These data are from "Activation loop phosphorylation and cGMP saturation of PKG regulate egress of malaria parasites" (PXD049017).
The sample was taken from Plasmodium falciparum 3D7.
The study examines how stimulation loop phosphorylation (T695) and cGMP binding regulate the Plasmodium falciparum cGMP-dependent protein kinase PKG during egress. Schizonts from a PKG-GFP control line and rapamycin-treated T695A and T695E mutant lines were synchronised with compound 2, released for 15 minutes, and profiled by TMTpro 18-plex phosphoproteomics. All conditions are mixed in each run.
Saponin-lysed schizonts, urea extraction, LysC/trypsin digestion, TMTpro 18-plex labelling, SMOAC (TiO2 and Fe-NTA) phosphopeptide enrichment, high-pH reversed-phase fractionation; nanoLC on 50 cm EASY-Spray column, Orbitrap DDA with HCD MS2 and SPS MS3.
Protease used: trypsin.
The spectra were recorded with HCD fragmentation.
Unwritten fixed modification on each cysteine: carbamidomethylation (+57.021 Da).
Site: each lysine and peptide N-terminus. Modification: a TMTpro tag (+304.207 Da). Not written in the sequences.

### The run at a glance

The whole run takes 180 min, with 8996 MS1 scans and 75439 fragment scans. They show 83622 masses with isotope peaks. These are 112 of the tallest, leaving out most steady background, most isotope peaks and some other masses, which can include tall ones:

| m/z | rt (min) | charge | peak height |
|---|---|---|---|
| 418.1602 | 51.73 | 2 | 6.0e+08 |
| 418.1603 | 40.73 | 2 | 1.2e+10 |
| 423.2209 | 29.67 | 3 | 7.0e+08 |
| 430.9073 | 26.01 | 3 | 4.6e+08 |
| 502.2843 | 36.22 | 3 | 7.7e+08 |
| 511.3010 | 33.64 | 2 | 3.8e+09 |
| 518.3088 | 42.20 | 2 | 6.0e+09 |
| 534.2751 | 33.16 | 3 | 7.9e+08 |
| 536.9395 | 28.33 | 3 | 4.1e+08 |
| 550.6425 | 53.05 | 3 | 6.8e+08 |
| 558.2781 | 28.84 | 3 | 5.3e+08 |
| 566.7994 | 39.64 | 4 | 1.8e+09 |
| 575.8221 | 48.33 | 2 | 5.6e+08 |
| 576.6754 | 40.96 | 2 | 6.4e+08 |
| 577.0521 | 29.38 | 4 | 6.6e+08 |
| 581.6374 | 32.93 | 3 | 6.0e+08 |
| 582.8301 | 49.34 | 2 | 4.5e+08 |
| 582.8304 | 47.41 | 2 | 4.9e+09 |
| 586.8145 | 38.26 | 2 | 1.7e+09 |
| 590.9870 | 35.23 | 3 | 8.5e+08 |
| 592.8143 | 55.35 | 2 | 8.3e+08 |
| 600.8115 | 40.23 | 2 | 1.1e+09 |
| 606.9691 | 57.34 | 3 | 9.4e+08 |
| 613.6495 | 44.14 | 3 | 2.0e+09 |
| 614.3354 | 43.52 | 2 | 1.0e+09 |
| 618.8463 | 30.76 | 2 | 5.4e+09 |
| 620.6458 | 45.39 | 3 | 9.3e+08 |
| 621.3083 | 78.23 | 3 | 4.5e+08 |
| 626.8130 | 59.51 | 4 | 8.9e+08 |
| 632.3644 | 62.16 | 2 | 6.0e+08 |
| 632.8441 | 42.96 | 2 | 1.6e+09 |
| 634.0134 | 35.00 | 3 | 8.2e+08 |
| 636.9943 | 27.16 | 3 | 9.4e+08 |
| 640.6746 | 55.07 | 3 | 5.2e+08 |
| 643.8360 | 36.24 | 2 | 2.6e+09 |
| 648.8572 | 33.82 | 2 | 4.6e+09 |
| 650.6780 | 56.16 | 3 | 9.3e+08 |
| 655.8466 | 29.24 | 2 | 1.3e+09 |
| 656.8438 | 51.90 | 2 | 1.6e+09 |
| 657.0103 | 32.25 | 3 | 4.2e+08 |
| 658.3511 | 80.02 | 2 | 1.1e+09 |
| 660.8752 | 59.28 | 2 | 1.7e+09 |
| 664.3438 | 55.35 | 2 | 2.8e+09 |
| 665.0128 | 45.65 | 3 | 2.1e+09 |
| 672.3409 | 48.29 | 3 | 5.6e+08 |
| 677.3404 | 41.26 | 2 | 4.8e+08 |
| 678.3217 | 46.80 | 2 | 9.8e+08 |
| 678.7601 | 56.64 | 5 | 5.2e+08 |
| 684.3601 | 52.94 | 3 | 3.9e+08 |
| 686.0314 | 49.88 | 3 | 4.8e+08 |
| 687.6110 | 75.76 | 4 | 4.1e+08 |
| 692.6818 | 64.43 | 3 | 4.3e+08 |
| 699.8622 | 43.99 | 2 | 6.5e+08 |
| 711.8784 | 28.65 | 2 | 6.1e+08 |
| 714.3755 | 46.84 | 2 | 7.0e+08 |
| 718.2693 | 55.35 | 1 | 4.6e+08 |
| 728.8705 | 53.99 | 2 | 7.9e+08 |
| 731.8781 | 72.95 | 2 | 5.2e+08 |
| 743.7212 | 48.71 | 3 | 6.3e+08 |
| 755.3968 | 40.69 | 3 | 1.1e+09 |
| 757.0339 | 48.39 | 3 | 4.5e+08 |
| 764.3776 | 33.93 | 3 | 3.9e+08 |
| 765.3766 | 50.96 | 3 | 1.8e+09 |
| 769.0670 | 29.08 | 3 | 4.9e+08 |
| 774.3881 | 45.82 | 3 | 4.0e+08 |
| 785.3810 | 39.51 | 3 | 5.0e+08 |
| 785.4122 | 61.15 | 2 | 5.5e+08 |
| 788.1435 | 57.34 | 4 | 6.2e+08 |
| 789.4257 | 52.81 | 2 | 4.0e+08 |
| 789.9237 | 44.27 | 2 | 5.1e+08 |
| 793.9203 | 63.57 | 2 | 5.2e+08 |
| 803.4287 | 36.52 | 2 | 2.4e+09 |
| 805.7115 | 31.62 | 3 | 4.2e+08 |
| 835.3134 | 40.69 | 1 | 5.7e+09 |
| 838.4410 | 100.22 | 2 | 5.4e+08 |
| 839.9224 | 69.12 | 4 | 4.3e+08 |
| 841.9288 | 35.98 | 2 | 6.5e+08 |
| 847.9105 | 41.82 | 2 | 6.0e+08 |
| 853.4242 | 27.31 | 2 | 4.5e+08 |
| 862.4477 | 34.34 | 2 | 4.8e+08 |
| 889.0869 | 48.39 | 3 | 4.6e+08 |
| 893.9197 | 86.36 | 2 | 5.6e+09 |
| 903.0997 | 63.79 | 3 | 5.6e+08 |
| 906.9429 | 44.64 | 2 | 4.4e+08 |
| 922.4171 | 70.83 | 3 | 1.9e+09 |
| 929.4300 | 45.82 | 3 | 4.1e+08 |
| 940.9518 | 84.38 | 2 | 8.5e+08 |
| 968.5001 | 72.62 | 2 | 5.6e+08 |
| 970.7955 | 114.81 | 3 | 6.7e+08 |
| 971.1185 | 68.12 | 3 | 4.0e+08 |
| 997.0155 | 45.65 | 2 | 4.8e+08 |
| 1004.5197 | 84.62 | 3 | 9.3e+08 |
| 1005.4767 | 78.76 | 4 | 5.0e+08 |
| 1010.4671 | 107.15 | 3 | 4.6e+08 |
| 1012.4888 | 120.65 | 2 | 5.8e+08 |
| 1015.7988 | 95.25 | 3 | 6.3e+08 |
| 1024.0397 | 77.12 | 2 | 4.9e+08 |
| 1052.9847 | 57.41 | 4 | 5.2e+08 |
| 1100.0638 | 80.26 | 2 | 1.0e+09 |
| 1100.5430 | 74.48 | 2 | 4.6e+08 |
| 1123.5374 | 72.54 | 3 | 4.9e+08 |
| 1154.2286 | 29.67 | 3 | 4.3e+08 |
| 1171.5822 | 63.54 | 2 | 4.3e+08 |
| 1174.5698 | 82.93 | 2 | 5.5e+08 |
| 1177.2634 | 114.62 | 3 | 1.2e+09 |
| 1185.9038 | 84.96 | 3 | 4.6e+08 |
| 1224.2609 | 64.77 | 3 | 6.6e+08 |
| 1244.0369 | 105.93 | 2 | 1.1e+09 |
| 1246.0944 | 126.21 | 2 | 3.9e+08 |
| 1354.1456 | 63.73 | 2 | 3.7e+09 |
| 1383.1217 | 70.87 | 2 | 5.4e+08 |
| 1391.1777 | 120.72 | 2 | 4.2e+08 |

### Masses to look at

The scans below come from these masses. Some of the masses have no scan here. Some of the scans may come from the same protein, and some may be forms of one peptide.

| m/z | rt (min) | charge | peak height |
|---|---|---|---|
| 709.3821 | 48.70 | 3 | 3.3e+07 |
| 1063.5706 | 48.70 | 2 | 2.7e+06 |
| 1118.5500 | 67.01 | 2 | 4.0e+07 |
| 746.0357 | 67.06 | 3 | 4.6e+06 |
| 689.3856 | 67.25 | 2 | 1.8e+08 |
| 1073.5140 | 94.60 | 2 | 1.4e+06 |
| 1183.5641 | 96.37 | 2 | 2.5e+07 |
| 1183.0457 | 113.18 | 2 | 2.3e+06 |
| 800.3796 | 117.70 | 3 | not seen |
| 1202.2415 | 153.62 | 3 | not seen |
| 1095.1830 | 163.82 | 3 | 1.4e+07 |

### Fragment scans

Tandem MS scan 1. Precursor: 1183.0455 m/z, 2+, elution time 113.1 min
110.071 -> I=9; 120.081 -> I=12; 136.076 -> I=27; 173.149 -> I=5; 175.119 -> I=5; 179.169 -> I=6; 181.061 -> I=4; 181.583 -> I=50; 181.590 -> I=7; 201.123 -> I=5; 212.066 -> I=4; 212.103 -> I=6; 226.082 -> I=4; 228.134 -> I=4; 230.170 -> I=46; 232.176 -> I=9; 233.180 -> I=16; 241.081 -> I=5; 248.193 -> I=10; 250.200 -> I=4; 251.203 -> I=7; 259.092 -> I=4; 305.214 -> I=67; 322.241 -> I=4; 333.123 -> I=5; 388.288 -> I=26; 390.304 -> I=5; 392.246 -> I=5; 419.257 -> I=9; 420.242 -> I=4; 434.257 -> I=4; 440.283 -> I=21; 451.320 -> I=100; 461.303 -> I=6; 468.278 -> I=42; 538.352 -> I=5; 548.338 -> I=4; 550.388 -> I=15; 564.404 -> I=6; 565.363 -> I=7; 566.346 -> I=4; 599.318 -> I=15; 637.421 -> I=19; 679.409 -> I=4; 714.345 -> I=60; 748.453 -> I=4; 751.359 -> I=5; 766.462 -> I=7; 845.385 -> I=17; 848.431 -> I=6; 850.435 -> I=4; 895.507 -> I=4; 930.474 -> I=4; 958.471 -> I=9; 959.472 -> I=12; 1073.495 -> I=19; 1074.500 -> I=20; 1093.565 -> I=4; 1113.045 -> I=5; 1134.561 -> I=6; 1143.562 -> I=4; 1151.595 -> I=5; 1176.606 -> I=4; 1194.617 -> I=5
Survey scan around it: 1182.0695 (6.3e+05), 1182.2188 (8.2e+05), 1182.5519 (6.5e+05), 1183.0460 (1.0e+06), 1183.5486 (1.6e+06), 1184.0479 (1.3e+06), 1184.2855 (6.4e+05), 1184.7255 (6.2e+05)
Best hit: YMDMLDTS[Phospho]EEESVK
Estimated confidence: leaning, 70%
Could also be: YMDMLDT[Phospho]SEEESVK [doubtful, 30%]
These differ only in where the modification sits.
Source protein: Ring-infected erythrocyte surface antigen (PF3D7_0102200, Q8I0U6)
Identified fragments for the first candidate: 136.076 [imm Y], 241.081 [internal-EE-H2O], 259.092 [internal-EE], 305.214 [whole tag], 440.283 [a1], 451.320 [y1], 468.278 [b1], 550.388 [y2], 599.318 [b2], 637.421 [y3], 714.345 [b3], 748.453 [y4-H2O], 766.462 [y4], 845.385 [b4], 895.507 [y5], 930.474 [a5], 958.471 [b5], 1073.495 [b6], 1074.500 [b6 isotope], 1093.565 [y7-H3PO4], 1194.617 [y8-H3PO4]

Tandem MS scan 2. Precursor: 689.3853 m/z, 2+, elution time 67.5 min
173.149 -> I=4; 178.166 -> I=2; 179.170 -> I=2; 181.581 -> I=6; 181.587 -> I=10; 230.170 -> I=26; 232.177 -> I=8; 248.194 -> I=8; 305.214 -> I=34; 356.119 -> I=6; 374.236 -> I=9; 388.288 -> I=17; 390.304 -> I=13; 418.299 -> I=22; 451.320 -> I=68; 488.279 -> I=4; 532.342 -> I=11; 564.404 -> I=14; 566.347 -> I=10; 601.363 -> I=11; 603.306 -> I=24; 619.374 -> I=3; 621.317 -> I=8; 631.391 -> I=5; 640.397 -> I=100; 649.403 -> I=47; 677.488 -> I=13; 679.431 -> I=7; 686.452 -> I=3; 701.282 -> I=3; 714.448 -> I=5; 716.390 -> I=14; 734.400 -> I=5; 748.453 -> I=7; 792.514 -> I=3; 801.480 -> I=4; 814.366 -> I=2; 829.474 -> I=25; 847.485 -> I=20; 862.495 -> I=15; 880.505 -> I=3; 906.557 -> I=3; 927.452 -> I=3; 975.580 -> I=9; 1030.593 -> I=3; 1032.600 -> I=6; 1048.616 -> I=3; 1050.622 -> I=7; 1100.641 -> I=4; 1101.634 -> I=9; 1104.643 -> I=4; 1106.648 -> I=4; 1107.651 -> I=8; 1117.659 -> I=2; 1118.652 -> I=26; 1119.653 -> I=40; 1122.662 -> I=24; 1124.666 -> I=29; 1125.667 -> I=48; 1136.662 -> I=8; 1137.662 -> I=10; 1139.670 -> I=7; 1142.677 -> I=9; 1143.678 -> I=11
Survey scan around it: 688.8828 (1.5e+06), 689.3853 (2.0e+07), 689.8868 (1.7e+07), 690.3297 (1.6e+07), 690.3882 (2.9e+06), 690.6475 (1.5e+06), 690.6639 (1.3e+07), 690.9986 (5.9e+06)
Best hit: S[Phospho]GGDIIK
Estimated confidence: confident, 99%
Could also be: none found
Source protein: Ring-infected erythrocyte surface antigen (PF3D7_0102200, Q8I0U6)
Identified fragments: 305.214 [whole tag], 451.320 [y1], 488.279 [b3-H3PO4], 564.404 [y2], 603.306 [b4-H3PO4], 640.397 [precursor-H3PO4++], 677.488 [y3], 701.282 [b4], 716.390 [b5-H3PO4], 792.514 [y4], 814.366 [b5], 829.474 [b6-H3PO4], 906.557 [y6], 927.452 [b6]

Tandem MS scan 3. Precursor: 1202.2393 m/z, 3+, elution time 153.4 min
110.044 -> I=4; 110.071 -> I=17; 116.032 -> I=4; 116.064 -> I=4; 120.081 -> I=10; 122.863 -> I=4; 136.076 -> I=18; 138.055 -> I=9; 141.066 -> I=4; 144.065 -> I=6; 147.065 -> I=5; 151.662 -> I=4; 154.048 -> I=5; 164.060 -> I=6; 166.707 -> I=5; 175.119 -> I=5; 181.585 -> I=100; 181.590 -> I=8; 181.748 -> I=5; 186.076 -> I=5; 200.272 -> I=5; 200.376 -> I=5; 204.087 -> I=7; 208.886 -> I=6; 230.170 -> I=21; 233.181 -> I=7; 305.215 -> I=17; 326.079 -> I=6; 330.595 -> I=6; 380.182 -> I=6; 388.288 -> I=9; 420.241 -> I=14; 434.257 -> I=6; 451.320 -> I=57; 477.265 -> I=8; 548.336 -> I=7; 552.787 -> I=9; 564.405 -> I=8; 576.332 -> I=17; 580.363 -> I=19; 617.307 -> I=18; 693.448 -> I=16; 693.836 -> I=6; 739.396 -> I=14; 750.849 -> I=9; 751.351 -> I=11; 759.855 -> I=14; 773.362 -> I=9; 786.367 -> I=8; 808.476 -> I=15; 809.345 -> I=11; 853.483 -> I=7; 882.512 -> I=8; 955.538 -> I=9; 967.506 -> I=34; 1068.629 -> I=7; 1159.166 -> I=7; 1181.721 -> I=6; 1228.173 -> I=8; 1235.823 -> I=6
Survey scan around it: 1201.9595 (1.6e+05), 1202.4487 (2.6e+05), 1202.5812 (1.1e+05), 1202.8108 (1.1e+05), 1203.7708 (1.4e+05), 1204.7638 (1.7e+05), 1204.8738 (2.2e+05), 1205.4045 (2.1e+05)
Best hit: DGVYLDHETS[Phospho]DALYTDEDLLFDLEK
Estimated confidence: tentative, 60%
Could also be: DGVYLDHET[Phospho]SDALYTDEDLLFDLEK [doubtful, 35%]
These differ only in where the modification sits.
Source protein: Ring-infected erythrocyte surface antigen (PF3D7_0102200, Q8I0U6)
Identified fragments for the first candidate: 110.071 [imm H], 120.081 [imm F], 136.076 [imm Y], 305.215 [whole tag], 420.241 [b1], 451.320 [y1], 477.265 [b2], 548.336 [a3], 552.787 [b7++], 576.332 [b3], 580.363 [y2], 617.307 [b8++], 693.448 [y3], 739.396 [b4], 759.855 [b11-H3PO4++], 808.476 [y4], 955.538 [y5], 967.506 [b6], 1068.629 [y6], 1181.721 [y7]

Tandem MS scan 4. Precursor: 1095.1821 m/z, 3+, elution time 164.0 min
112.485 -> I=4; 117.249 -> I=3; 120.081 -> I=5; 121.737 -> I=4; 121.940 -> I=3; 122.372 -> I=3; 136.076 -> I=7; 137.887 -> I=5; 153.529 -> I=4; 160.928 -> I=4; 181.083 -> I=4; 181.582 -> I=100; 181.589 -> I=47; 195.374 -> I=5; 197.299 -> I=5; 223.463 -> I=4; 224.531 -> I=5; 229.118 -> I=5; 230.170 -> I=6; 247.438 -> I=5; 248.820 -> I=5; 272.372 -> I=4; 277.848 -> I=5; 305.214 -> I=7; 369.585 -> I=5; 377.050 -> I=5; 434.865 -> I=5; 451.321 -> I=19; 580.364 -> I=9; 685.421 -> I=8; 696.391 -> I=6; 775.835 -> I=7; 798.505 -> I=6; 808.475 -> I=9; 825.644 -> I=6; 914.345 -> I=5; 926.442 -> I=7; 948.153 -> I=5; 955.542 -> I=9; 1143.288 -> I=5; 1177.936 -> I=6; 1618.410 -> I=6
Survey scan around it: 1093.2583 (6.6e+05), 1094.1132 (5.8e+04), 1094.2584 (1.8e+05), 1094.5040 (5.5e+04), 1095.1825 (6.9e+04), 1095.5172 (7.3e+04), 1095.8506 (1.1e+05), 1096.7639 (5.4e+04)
Best hit: YLDDDS[Phospho]SDALYTDEDLLFDLEK
Estimated confidence: doubtful, 35%
Could also be: YLDDDSS[Phospho]DALYTDEDLLFDLEK [doubtful, 30%]; YLDDDSSDALY[Phospho]TDEDLLFDLEK [doubtful, 20%]; YLDDDSSDALYT[Phospho]DEDLLFDLEK [doubtful, 5%]
These differ only in where the modification sits.
Source protein: a variant or close relative of Ring-infected erythrocyte surface antigen (PF3D7_0102200, Q8I0U6)
Identified fragments for the first candidate: 120.081 [imm F], 136.076 [imm Y], 305.214 [whole tag], 451.321 [y1], 580.364 [y2], 696.391 [b3], 808.475 [y4], 926.442 [b5], 955.542 [y5]

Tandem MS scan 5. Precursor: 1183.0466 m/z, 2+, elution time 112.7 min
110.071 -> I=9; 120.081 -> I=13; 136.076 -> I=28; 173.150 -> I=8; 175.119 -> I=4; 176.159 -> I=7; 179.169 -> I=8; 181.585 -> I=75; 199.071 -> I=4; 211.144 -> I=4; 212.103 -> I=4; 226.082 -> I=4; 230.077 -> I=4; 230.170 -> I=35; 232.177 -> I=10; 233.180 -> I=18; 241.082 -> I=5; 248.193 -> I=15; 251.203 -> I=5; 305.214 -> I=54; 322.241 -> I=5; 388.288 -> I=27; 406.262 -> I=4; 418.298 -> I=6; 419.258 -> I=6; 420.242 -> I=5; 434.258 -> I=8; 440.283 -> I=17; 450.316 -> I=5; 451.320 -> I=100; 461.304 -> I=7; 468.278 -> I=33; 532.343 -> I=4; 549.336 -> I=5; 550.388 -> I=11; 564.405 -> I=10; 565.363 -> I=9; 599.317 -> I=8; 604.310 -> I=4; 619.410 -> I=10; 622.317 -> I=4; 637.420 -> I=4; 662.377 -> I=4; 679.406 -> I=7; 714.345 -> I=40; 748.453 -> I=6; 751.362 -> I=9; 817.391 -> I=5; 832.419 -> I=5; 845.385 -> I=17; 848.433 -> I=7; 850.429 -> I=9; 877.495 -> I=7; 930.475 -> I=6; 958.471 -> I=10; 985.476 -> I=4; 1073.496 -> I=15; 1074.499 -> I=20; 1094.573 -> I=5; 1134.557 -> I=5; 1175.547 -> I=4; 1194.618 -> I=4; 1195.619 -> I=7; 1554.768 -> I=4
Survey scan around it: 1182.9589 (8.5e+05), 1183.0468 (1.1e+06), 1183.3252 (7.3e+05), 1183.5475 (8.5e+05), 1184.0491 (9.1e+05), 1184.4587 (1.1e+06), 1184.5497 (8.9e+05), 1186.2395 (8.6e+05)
Best hit: YMDMLDTSEEES[Phospho]VK
Estimated confidence: doubtful, 35%
Could also be: YMDMLDTS[Phospho]EEESVK [doubtful, 35%]; YMDMLDT[Phospho]SEEESVK [doubtful, 30%]
These differ only in where the modification sits.
Source protein: Ring-infected erythrocyte surface antigen (PF3D7_0102200, Q8I0U6)
Identified fragments for the first candidate: 136.076 [imm Y], 305.214 [whole tag], 440.283 [a1], 451.320 [y1], 468.278 [b1], 550.388 [y2], 599.317 [b2], 619.410 [y3-H3PO4], 714.345 [b3], 748.453 [y4-H3PO4], 817.391 [a4], 845.385 [b4], 877.495 [y5-H3PO4], 930.475 [a5], 958.471 [b5], 1073.496 [b6], 1074.499 [b6 isotope], 1194.618 [y8-H3PO4]

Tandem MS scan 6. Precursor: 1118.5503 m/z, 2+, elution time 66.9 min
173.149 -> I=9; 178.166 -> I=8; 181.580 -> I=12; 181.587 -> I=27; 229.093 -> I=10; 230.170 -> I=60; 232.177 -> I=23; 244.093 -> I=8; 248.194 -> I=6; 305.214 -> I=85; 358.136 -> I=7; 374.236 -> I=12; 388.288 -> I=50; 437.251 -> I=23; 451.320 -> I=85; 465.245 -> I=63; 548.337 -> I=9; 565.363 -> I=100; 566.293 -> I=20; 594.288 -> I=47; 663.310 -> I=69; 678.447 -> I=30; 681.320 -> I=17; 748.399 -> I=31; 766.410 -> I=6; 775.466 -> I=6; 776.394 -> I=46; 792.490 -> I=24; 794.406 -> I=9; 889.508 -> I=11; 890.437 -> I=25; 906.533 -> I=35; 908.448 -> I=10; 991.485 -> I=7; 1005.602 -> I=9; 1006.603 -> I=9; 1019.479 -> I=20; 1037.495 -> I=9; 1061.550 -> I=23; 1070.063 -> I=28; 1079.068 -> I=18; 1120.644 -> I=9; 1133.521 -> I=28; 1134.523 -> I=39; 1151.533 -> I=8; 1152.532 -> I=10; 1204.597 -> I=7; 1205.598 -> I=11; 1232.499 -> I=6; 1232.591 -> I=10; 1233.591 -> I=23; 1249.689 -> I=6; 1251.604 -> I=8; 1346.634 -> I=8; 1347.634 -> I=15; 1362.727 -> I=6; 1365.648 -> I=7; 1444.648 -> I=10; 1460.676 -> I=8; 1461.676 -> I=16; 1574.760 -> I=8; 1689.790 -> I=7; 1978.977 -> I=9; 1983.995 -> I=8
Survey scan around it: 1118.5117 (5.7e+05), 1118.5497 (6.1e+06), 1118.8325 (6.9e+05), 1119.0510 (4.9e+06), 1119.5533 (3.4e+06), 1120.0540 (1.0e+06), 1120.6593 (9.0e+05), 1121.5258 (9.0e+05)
Best hit: CES[Phospho]INENVNNINK
Estimated confidence: confident, 99%
Could also be: none found
Source protein: GTP cyclohydrolase 1 (PF3D7_1224000, Q8I5H7)
Identified fragments: 229.093 [internal-NN], 244.093 [internal-NE], 305.214 [whole tag], 358.136 [internal-NEN], 437.251 [a1], 451.320 [y1], 465.245 [b1], 548.337 [y2-NH3], 565.363 [y2], 566.293 [a2], 594.288 [b2], 663.310 [b3-H3PO4], 678.447 [y3], 775.466 [y4-NH3], 776.394 [b4-H3PO4], 792.490 [y4], 889.508 [y5-NH3], 890.437 [b5-H3PO4], 906.533 [y5], 1005.602 [y6], 1006.603 [y6 isotope], 1019.479 [b6-H3PO4], 1133.521 [b7-H3PO4], 1134.523 [b7-H3PO4 isotope], 1232.591 [b8-H3PO4], 1346.634 [b9-H3PO4], 1362.727 [y9], 1460.676 [b10-H3PO4]

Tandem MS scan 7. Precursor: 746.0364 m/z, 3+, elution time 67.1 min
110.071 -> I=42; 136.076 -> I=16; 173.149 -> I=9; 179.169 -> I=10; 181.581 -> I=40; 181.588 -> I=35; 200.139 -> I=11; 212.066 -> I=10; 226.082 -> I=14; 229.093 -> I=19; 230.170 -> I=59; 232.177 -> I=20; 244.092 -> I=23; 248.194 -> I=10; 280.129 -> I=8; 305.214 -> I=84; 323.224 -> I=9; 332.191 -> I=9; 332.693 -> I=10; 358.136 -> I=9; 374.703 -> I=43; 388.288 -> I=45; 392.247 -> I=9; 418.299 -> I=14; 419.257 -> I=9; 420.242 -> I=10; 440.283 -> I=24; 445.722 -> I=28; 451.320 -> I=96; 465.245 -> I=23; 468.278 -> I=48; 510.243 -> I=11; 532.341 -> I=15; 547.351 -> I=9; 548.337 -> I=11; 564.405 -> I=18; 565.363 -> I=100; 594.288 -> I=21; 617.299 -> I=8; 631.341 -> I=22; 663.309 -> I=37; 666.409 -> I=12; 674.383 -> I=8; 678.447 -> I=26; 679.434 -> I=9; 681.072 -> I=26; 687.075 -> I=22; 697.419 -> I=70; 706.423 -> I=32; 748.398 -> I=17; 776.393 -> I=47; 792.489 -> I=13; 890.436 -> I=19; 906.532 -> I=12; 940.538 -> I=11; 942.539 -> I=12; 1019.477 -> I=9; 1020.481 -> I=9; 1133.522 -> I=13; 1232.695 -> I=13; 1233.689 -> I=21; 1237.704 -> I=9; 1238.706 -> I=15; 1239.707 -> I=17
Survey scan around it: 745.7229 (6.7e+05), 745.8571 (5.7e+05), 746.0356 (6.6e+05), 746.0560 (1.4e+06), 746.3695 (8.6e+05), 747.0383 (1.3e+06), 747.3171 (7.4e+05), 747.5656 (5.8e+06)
The same neutral mass as scan 6, in a different charge state and at about the same time. Recurring here: scan 6's b1, b2, y1, y2, y3, y4 and y5.
Best hit: CES[Phospho]INENVNNINK
Estimated confidence: confident, 99%
Could also be: none found
Source protein: GTP cyclohydrolase 1 (PF3D7_1224000, Q8I5H7)
Identified fragments: 305.214 [whole tag], 358.136 [internal-NEN], 451.320 [y1], 465.245 [b1], 547.351 [y2-H2O], 548.337 [y2-NH3], 565.363 [y2], 594.288 [b2], 663.309 [b3-H3PO4], 678.447 [y3], 776.393 [b4-H3PO4], 792.489 [y4], 890.436 [b5-H3PO4], 906.532 [y5], 1019.477 [b6-H3PO4], 1020.481 [b6-H3PO4 isotope], 1133.522 [b7-H3PO4]

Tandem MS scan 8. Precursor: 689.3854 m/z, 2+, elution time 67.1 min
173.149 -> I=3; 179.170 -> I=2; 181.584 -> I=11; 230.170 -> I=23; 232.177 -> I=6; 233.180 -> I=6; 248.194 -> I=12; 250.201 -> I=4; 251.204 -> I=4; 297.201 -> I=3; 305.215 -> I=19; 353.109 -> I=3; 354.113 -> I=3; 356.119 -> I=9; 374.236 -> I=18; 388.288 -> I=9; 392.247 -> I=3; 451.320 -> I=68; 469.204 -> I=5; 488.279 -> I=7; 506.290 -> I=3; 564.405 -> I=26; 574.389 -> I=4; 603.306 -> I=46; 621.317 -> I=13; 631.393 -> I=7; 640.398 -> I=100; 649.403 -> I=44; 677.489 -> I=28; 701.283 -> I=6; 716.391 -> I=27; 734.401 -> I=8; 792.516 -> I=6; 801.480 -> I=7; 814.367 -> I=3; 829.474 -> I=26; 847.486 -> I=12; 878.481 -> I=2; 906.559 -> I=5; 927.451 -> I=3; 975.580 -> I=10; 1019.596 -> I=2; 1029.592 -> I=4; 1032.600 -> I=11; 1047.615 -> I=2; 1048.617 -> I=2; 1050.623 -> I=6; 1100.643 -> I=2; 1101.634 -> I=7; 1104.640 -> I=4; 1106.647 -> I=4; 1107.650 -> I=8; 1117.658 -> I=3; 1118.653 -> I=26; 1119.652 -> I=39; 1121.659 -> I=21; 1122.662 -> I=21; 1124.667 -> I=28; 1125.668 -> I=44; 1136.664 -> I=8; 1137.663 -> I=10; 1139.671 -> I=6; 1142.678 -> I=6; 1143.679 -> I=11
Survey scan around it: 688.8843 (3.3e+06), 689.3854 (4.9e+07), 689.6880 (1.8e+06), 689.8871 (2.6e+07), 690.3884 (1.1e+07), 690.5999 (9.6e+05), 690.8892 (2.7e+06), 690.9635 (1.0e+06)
The same precursor as scan 2 and at about the same time. Recurring here: that scan's b4, b5, b6, y1, y2, y3, y4 and y6.
Best hit: S[Phospho]GGDIIK
Estimated confidence: confident, 99%
Could also be: none found
Source protein: Ring-infected erythrocyte surface antigen (PF3D7_0102200, Q8I0U6)
Identified fragments: 305.215 [whole tag], 451.320 [y1], 488.279 [b3-H3PO4], 564.405 [y2], 603.306 [b4-H3PO4], 640.398 [precursor-H3PO4++], 677.489 [y3], 701.283 [b4], 716.391 [b5-H3PO4], 792.516 [y4], 814.367 [b5], 829.474 [b6-H3PO4], 906.559 [y6], 927.451 [b6]

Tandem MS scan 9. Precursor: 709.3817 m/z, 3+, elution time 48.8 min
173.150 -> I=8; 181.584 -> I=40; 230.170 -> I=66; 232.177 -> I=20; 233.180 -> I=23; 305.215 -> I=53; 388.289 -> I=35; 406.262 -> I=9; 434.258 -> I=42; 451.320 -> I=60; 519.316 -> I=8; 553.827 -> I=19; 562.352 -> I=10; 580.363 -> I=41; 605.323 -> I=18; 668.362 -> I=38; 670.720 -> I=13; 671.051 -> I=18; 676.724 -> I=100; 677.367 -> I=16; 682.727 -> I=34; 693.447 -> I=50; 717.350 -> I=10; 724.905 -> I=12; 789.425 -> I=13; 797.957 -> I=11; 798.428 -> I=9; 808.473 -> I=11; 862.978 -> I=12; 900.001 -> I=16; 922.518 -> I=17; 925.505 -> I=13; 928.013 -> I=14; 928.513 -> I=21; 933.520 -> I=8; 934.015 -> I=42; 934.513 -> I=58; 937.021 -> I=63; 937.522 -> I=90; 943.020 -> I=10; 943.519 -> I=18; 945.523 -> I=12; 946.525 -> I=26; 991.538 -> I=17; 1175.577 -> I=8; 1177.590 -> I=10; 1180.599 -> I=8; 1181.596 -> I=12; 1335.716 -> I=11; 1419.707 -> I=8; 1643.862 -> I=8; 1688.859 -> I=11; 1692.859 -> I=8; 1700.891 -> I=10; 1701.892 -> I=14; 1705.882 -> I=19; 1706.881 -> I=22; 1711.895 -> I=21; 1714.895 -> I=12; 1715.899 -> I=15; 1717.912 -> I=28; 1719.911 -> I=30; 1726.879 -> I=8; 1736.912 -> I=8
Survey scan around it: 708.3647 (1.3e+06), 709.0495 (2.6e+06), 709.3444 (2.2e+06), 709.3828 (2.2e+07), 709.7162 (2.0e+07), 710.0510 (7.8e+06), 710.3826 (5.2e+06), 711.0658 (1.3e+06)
Best hit: EGNKS[Phospho]NDIEK
Estimated confidence: confident, 99%
Could also be: none found
Source protein: GTP cyclohydrolase 1 (PF3D7_1224000, Q8I5H7)
Identified fragments: 305.215 [whole tag], 406.262 [a1], 434.258 [b1], 451.320 [y1], 519.316 [b4++], 553.827 [b5-H3PO4++], 562.352 [y2-H2O], 580.363 [y2], 605.323 [b3], 668.362 [b7-H3PO4++], 676.724 [precursor-H3PO4+++], 693.447 [y3], 717.350 [b7++], 724.905 [b8-H3PO4++], 789.425 [b9-H3PO4++], 797.957 [y9-H3PO4++], 808.473 [y4], 922.518 [y5], 991.538 [y6-H3PO4], 1335.716 [b7-H3PO4]

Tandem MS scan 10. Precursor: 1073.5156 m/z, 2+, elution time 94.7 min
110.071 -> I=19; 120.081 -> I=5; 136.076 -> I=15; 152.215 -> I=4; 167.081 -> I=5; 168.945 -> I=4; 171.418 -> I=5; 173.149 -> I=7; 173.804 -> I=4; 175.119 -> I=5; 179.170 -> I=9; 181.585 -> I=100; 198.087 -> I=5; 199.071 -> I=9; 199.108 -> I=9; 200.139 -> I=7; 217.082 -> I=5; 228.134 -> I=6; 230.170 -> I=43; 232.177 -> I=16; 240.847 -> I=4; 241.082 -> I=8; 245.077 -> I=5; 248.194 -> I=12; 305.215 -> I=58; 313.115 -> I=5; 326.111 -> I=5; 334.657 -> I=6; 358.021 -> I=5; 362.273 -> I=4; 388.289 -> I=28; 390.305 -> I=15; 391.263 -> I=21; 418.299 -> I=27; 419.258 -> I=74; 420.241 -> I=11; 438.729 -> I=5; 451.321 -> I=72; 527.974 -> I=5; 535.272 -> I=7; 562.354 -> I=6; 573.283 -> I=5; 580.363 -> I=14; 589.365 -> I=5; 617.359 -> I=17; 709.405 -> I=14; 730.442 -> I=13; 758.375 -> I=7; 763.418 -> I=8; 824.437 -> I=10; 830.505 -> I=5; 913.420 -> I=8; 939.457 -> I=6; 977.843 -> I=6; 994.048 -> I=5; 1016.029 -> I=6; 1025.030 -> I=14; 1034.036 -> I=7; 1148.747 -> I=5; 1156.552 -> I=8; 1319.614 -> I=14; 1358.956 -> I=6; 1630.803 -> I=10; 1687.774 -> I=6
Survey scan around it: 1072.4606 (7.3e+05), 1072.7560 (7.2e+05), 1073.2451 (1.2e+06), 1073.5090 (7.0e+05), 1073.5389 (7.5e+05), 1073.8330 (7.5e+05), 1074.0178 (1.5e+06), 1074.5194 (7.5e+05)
Best hit: NPTIYS[Phospho]FDDEEK
Estimated confidence: tentative, 60%
Could also be: NPTIY[Phospho]SFDDEEK [doubtful, 35%]
These differ only in where the modification sits.
Source protein: Ring-infected erythrocyte surface antigen (PF3D7_0102200, Q8I0U6)
Identified fragments for the first candidate: 120.081 [imm F], 136.076 [imm Y], 305.215 [whole tag], 391.263 [a1], 419.258 [b1], 451.321 [y1], 562.354 [y2-H2O], 580.363 [y2], 589.365 [a3], 617.359 [b3], 709.405 [y3], 730.442 [b4], 824.437 [y4], 939.457 [y5]

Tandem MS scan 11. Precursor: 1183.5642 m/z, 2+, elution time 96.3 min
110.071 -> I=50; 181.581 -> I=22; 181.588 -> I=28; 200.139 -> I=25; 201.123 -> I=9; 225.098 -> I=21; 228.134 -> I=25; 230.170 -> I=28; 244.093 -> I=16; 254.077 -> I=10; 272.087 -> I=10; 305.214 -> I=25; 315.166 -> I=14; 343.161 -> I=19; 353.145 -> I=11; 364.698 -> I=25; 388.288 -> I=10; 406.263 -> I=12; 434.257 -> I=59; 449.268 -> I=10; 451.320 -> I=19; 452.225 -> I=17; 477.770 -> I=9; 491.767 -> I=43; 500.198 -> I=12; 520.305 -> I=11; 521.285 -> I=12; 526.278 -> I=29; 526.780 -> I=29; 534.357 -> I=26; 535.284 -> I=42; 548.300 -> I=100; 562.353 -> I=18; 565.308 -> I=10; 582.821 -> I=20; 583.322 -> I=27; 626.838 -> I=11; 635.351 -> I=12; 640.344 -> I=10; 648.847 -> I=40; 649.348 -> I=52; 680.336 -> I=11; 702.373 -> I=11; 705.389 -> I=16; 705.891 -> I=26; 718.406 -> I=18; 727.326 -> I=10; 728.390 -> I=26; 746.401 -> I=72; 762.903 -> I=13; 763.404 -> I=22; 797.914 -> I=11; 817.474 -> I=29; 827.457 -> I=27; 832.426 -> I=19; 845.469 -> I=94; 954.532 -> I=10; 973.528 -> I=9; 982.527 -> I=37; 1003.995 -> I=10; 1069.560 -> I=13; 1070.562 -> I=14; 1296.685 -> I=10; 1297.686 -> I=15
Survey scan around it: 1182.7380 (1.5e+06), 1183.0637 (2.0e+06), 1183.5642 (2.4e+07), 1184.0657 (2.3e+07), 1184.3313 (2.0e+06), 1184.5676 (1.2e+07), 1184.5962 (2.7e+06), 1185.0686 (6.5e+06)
Best hit: ENPTVHSLNIDSS[Phospho]VENLN
Estimated confidence: tentative, 55%
Could also be: ENPTVHSLNIDS[Phospho]SVENLN [tentative, 45%]
These differ only in where the modification sits.
Source protein: GTP cyclohydrolase 1 (PF3D7_1224000, Q8I5H7)
Identified fragments for the first candidate: 110.071 [imm H], 201.123 [internal-TV], 225.098 [internal-HS], 228.134 [y2-H2O], 244.093 [internal-EN], 305.214 [whole tag], 315.166 [internal-SLN], 343.161 [y3-NH3], 406.263 [a1], 434.257 [b1], 452.225 [internal-HSLN], 520.305 [a2], 548.300 [b2], 635.351 [internal-PTVHSL], 648.847 [b9++], 649.348 [b9++ isotope], 705.389 [b10++], 705.891 [b10++ isotope], 718.406 [a4], 728.390 [b4-H2O], 746.401 [b4], 762.903 [b11++], 763.404 [b11++ isotope], 817.474 [a5], 827.457 [b5-H2O], 845.469 [b5], 954.532 [a6], 982.527 [b6], 1069.560 [b7], 1070.562 [b7 isotope], 1296.685 [b9], 1297.686 [b9 isotope]

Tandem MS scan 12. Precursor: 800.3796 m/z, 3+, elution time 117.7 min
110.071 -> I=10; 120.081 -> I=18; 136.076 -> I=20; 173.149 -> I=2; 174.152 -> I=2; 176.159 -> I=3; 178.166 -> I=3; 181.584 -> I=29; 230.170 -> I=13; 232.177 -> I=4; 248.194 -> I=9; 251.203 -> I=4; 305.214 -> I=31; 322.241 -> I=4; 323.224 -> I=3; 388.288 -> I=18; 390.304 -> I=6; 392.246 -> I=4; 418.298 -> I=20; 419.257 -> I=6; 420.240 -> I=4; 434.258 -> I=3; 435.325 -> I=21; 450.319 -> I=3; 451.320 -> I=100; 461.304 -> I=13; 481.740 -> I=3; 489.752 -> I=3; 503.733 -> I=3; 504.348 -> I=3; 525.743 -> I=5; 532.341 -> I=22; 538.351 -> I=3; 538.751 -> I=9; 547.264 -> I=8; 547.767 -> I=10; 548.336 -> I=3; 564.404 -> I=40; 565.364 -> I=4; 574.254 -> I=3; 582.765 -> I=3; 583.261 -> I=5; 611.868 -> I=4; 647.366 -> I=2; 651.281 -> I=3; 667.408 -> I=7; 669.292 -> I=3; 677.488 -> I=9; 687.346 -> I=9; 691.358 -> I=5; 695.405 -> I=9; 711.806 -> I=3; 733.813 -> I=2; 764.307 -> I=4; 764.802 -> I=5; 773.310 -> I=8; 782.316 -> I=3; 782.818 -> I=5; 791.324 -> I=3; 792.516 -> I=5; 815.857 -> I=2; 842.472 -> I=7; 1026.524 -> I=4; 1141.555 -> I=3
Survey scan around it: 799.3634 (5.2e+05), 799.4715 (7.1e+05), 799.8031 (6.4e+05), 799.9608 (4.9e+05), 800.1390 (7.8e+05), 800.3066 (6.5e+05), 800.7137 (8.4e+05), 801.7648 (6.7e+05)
Best hit: no confident match

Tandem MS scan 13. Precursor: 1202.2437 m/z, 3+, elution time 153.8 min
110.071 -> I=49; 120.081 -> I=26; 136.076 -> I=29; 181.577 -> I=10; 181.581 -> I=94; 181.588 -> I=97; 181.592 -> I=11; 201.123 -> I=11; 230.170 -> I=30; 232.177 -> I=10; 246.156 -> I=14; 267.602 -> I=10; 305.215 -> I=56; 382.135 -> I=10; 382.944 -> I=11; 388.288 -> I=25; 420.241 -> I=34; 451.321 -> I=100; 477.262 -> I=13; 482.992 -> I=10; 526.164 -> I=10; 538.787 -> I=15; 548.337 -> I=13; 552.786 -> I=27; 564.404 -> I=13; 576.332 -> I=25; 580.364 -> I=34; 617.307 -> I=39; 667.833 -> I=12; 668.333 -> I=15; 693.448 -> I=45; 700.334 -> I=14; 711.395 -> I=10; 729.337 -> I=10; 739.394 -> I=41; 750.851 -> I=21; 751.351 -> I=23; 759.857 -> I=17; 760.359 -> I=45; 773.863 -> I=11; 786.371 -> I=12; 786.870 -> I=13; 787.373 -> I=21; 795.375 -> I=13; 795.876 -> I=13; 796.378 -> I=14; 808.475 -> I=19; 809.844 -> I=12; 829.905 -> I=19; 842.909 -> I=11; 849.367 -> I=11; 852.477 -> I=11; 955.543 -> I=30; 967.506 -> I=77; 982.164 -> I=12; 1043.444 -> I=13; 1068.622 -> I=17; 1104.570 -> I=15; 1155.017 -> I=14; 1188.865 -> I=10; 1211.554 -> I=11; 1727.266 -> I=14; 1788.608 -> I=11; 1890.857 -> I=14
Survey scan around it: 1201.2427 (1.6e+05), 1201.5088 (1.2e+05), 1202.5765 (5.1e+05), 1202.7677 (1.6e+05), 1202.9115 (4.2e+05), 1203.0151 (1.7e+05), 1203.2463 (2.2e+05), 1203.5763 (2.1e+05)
Best hit: DGVYLDHETS[Phospho]DALYTDEDLLFDLEK
Estimated confidence: fairly confident, 90%
Could also be: DGVYLDHET[Phospho]SDALYTDEDLLFDLEK [doubtful, 5%]
These differ only in where the modification sits.
Source protein: Ring-infected erythrocyte surface antigen (PF3D7_0102200, Q8I0U6)
Identified fragments for the first candidate: 110.071 [imm H], 120.081 [imm F], 136.076 [imm Y], 305.215 [whole tag], 382.135 [internal-DHE], 420.241 [b1], 451.321 [y1], 477.262 [b2], 548.337 [a3], 552.786 [b7++], 576.332 [b3], 580.364 [y2], 617.307 [b8++], 667.833 [b9++], 668.333 [b9++ isotope], 693.448 [y3], 739.394 [b4], 759.857 [b11-H3PO4++], 795.375 [b12-H3PO4++], 795.876 [b12-H3PO4++ isotope], 796.378 [b12-H3PO4++ 2nd isotope], 808.475 [y4], 852.477 [b5], 955.543 [y5], 967.506 [b6], 1068.622 [y6], 1104.570 [b7]

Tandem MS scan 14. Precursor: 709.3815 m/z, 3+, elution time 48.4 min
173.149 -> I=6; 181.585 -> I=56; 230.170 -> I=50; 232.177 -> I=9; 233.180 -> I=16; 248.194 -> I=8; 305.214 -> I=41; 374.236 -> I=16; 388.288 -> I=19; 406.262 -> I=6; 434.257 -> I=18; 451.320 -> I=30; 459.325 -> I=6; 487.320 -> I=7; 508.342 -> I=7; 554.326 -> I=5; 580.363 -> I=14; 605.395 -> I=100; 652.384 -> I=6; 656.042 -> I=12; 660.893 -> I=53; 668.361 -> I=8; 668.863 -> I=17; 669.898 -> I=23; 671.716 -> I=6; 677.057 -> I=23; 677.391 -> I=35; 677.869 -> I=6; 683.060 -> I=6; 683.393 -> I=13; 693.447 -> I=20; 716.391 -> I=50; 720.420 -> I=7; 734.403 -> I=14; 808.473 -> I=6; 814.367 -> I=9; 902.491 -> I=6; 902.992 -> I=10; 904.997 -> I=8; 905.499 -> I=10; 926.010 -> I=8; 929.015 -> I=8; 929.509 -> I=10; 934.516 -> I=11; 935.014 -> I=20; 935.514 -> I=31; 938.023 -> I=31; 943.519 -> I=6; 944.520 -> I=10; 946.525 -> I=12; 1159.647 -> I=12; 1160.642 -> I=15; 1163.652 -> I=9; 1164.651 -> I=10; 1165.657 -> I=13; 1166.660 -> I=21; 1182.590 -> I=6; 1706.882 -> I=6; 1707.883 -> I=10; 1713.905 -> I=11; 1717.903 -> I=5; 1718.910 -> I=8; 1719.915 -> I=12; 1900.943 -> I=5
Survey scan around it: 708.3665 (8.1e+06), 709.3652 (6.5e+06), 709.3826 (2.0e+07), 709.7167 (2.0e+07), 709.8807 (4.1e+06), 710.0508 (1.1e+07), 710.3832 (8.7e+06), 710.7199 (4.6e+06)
The same precursor as scan 9 and at about the same time. Shared peaks include scan 9's b1, y1, y2, y3 and y4.
Best hit: EGNKS[Phospho]NDIEK
Estimated confidence: fairly confident, 90%
Could also be: none found
Source protein: GTP cyclohydrolase 1 (PF3D7_1224000, Q8I5H7)
Identified fragments: 305.214 [whole tag], 406.262 [a1], 434.257 [b1], 451.320 [y1], 580.363 [y2], 668.361 [b7-H3PO4++], 693.447 [y3], 808.473 [y4], 905.499 [y5-NH3]

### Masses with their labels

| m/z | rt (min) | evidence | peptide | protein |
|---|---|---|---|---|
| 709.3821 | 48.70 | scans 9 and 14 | EGNKS[Phospho]NDIEK | GTP cyclohydrolase 1 (Q8I5H7) |
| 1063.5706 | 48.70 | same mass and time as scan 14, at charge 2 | EGNKS[Phospho]NDIEK | GTP cyclohydrolase 1 (Q8I5H7) |
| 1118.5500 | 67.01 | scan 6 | CES[Phospho]INENVNNINK | GTP cyclohydrolase 1 (Q8I5H7) |
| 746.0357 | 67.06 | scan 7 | CES[Phospho]INENVNNINK | GTP cyclohydrolase 1 (Q8I5H7) |
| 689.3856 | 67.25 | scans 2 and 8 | S[Phospho]GGDIIK | Ring-infected erythrocyte surface antigen (Q8I0U6) |
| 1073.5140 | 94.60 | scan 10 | NPTIYS[Phospho]FDDEEK (site uncertain) | Ring-infected erythrocyte surface antigen (Q8I0U6) |
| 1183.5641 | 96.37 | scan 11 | ENPTVHSLNIDSS[Phospho]VENLN (site uncertain) | GTP cyclohydrolase 1 (Q8I5H7) |
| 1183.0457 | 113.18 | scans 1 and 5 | YMDMLDTS[Phospho]EEESVK (site uncertain) | Ring-infected erythrocyte surface antigen (Q8I0U6) |
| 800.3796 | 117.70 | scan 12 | no label | - |
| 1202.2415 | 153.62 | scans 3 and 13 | DGVYLDHETS[Phospho]DALYTDEDLLFDLEK (site uncertain) | Ring-infected erythrocyte surface antigen (Q8I0U6) |
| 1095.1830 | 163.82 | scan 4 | YLDDDS[Phospho]SDALYTDEDLLFDLEK (site uncertain) | a variant or close relative of Ring-infected erythrocyte surface antigen (Q8I0U6) |

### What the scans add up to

- Scans 1, 2, 3, 4, 5, 8, 10 and 13: 5 peptides of Ring-infected erythrocyte surface antigen (PF3D7_0102200, Q8I0U6) or of its close relatives.
- Scans 6, 7, 9, 11 and 14: 3 peptides of GTP cyclohydrolase 1 (PF3D7_1224000, Q8I5H7). These scans cover residues 117-129, 156-165 and 372-389 of its 389 residues.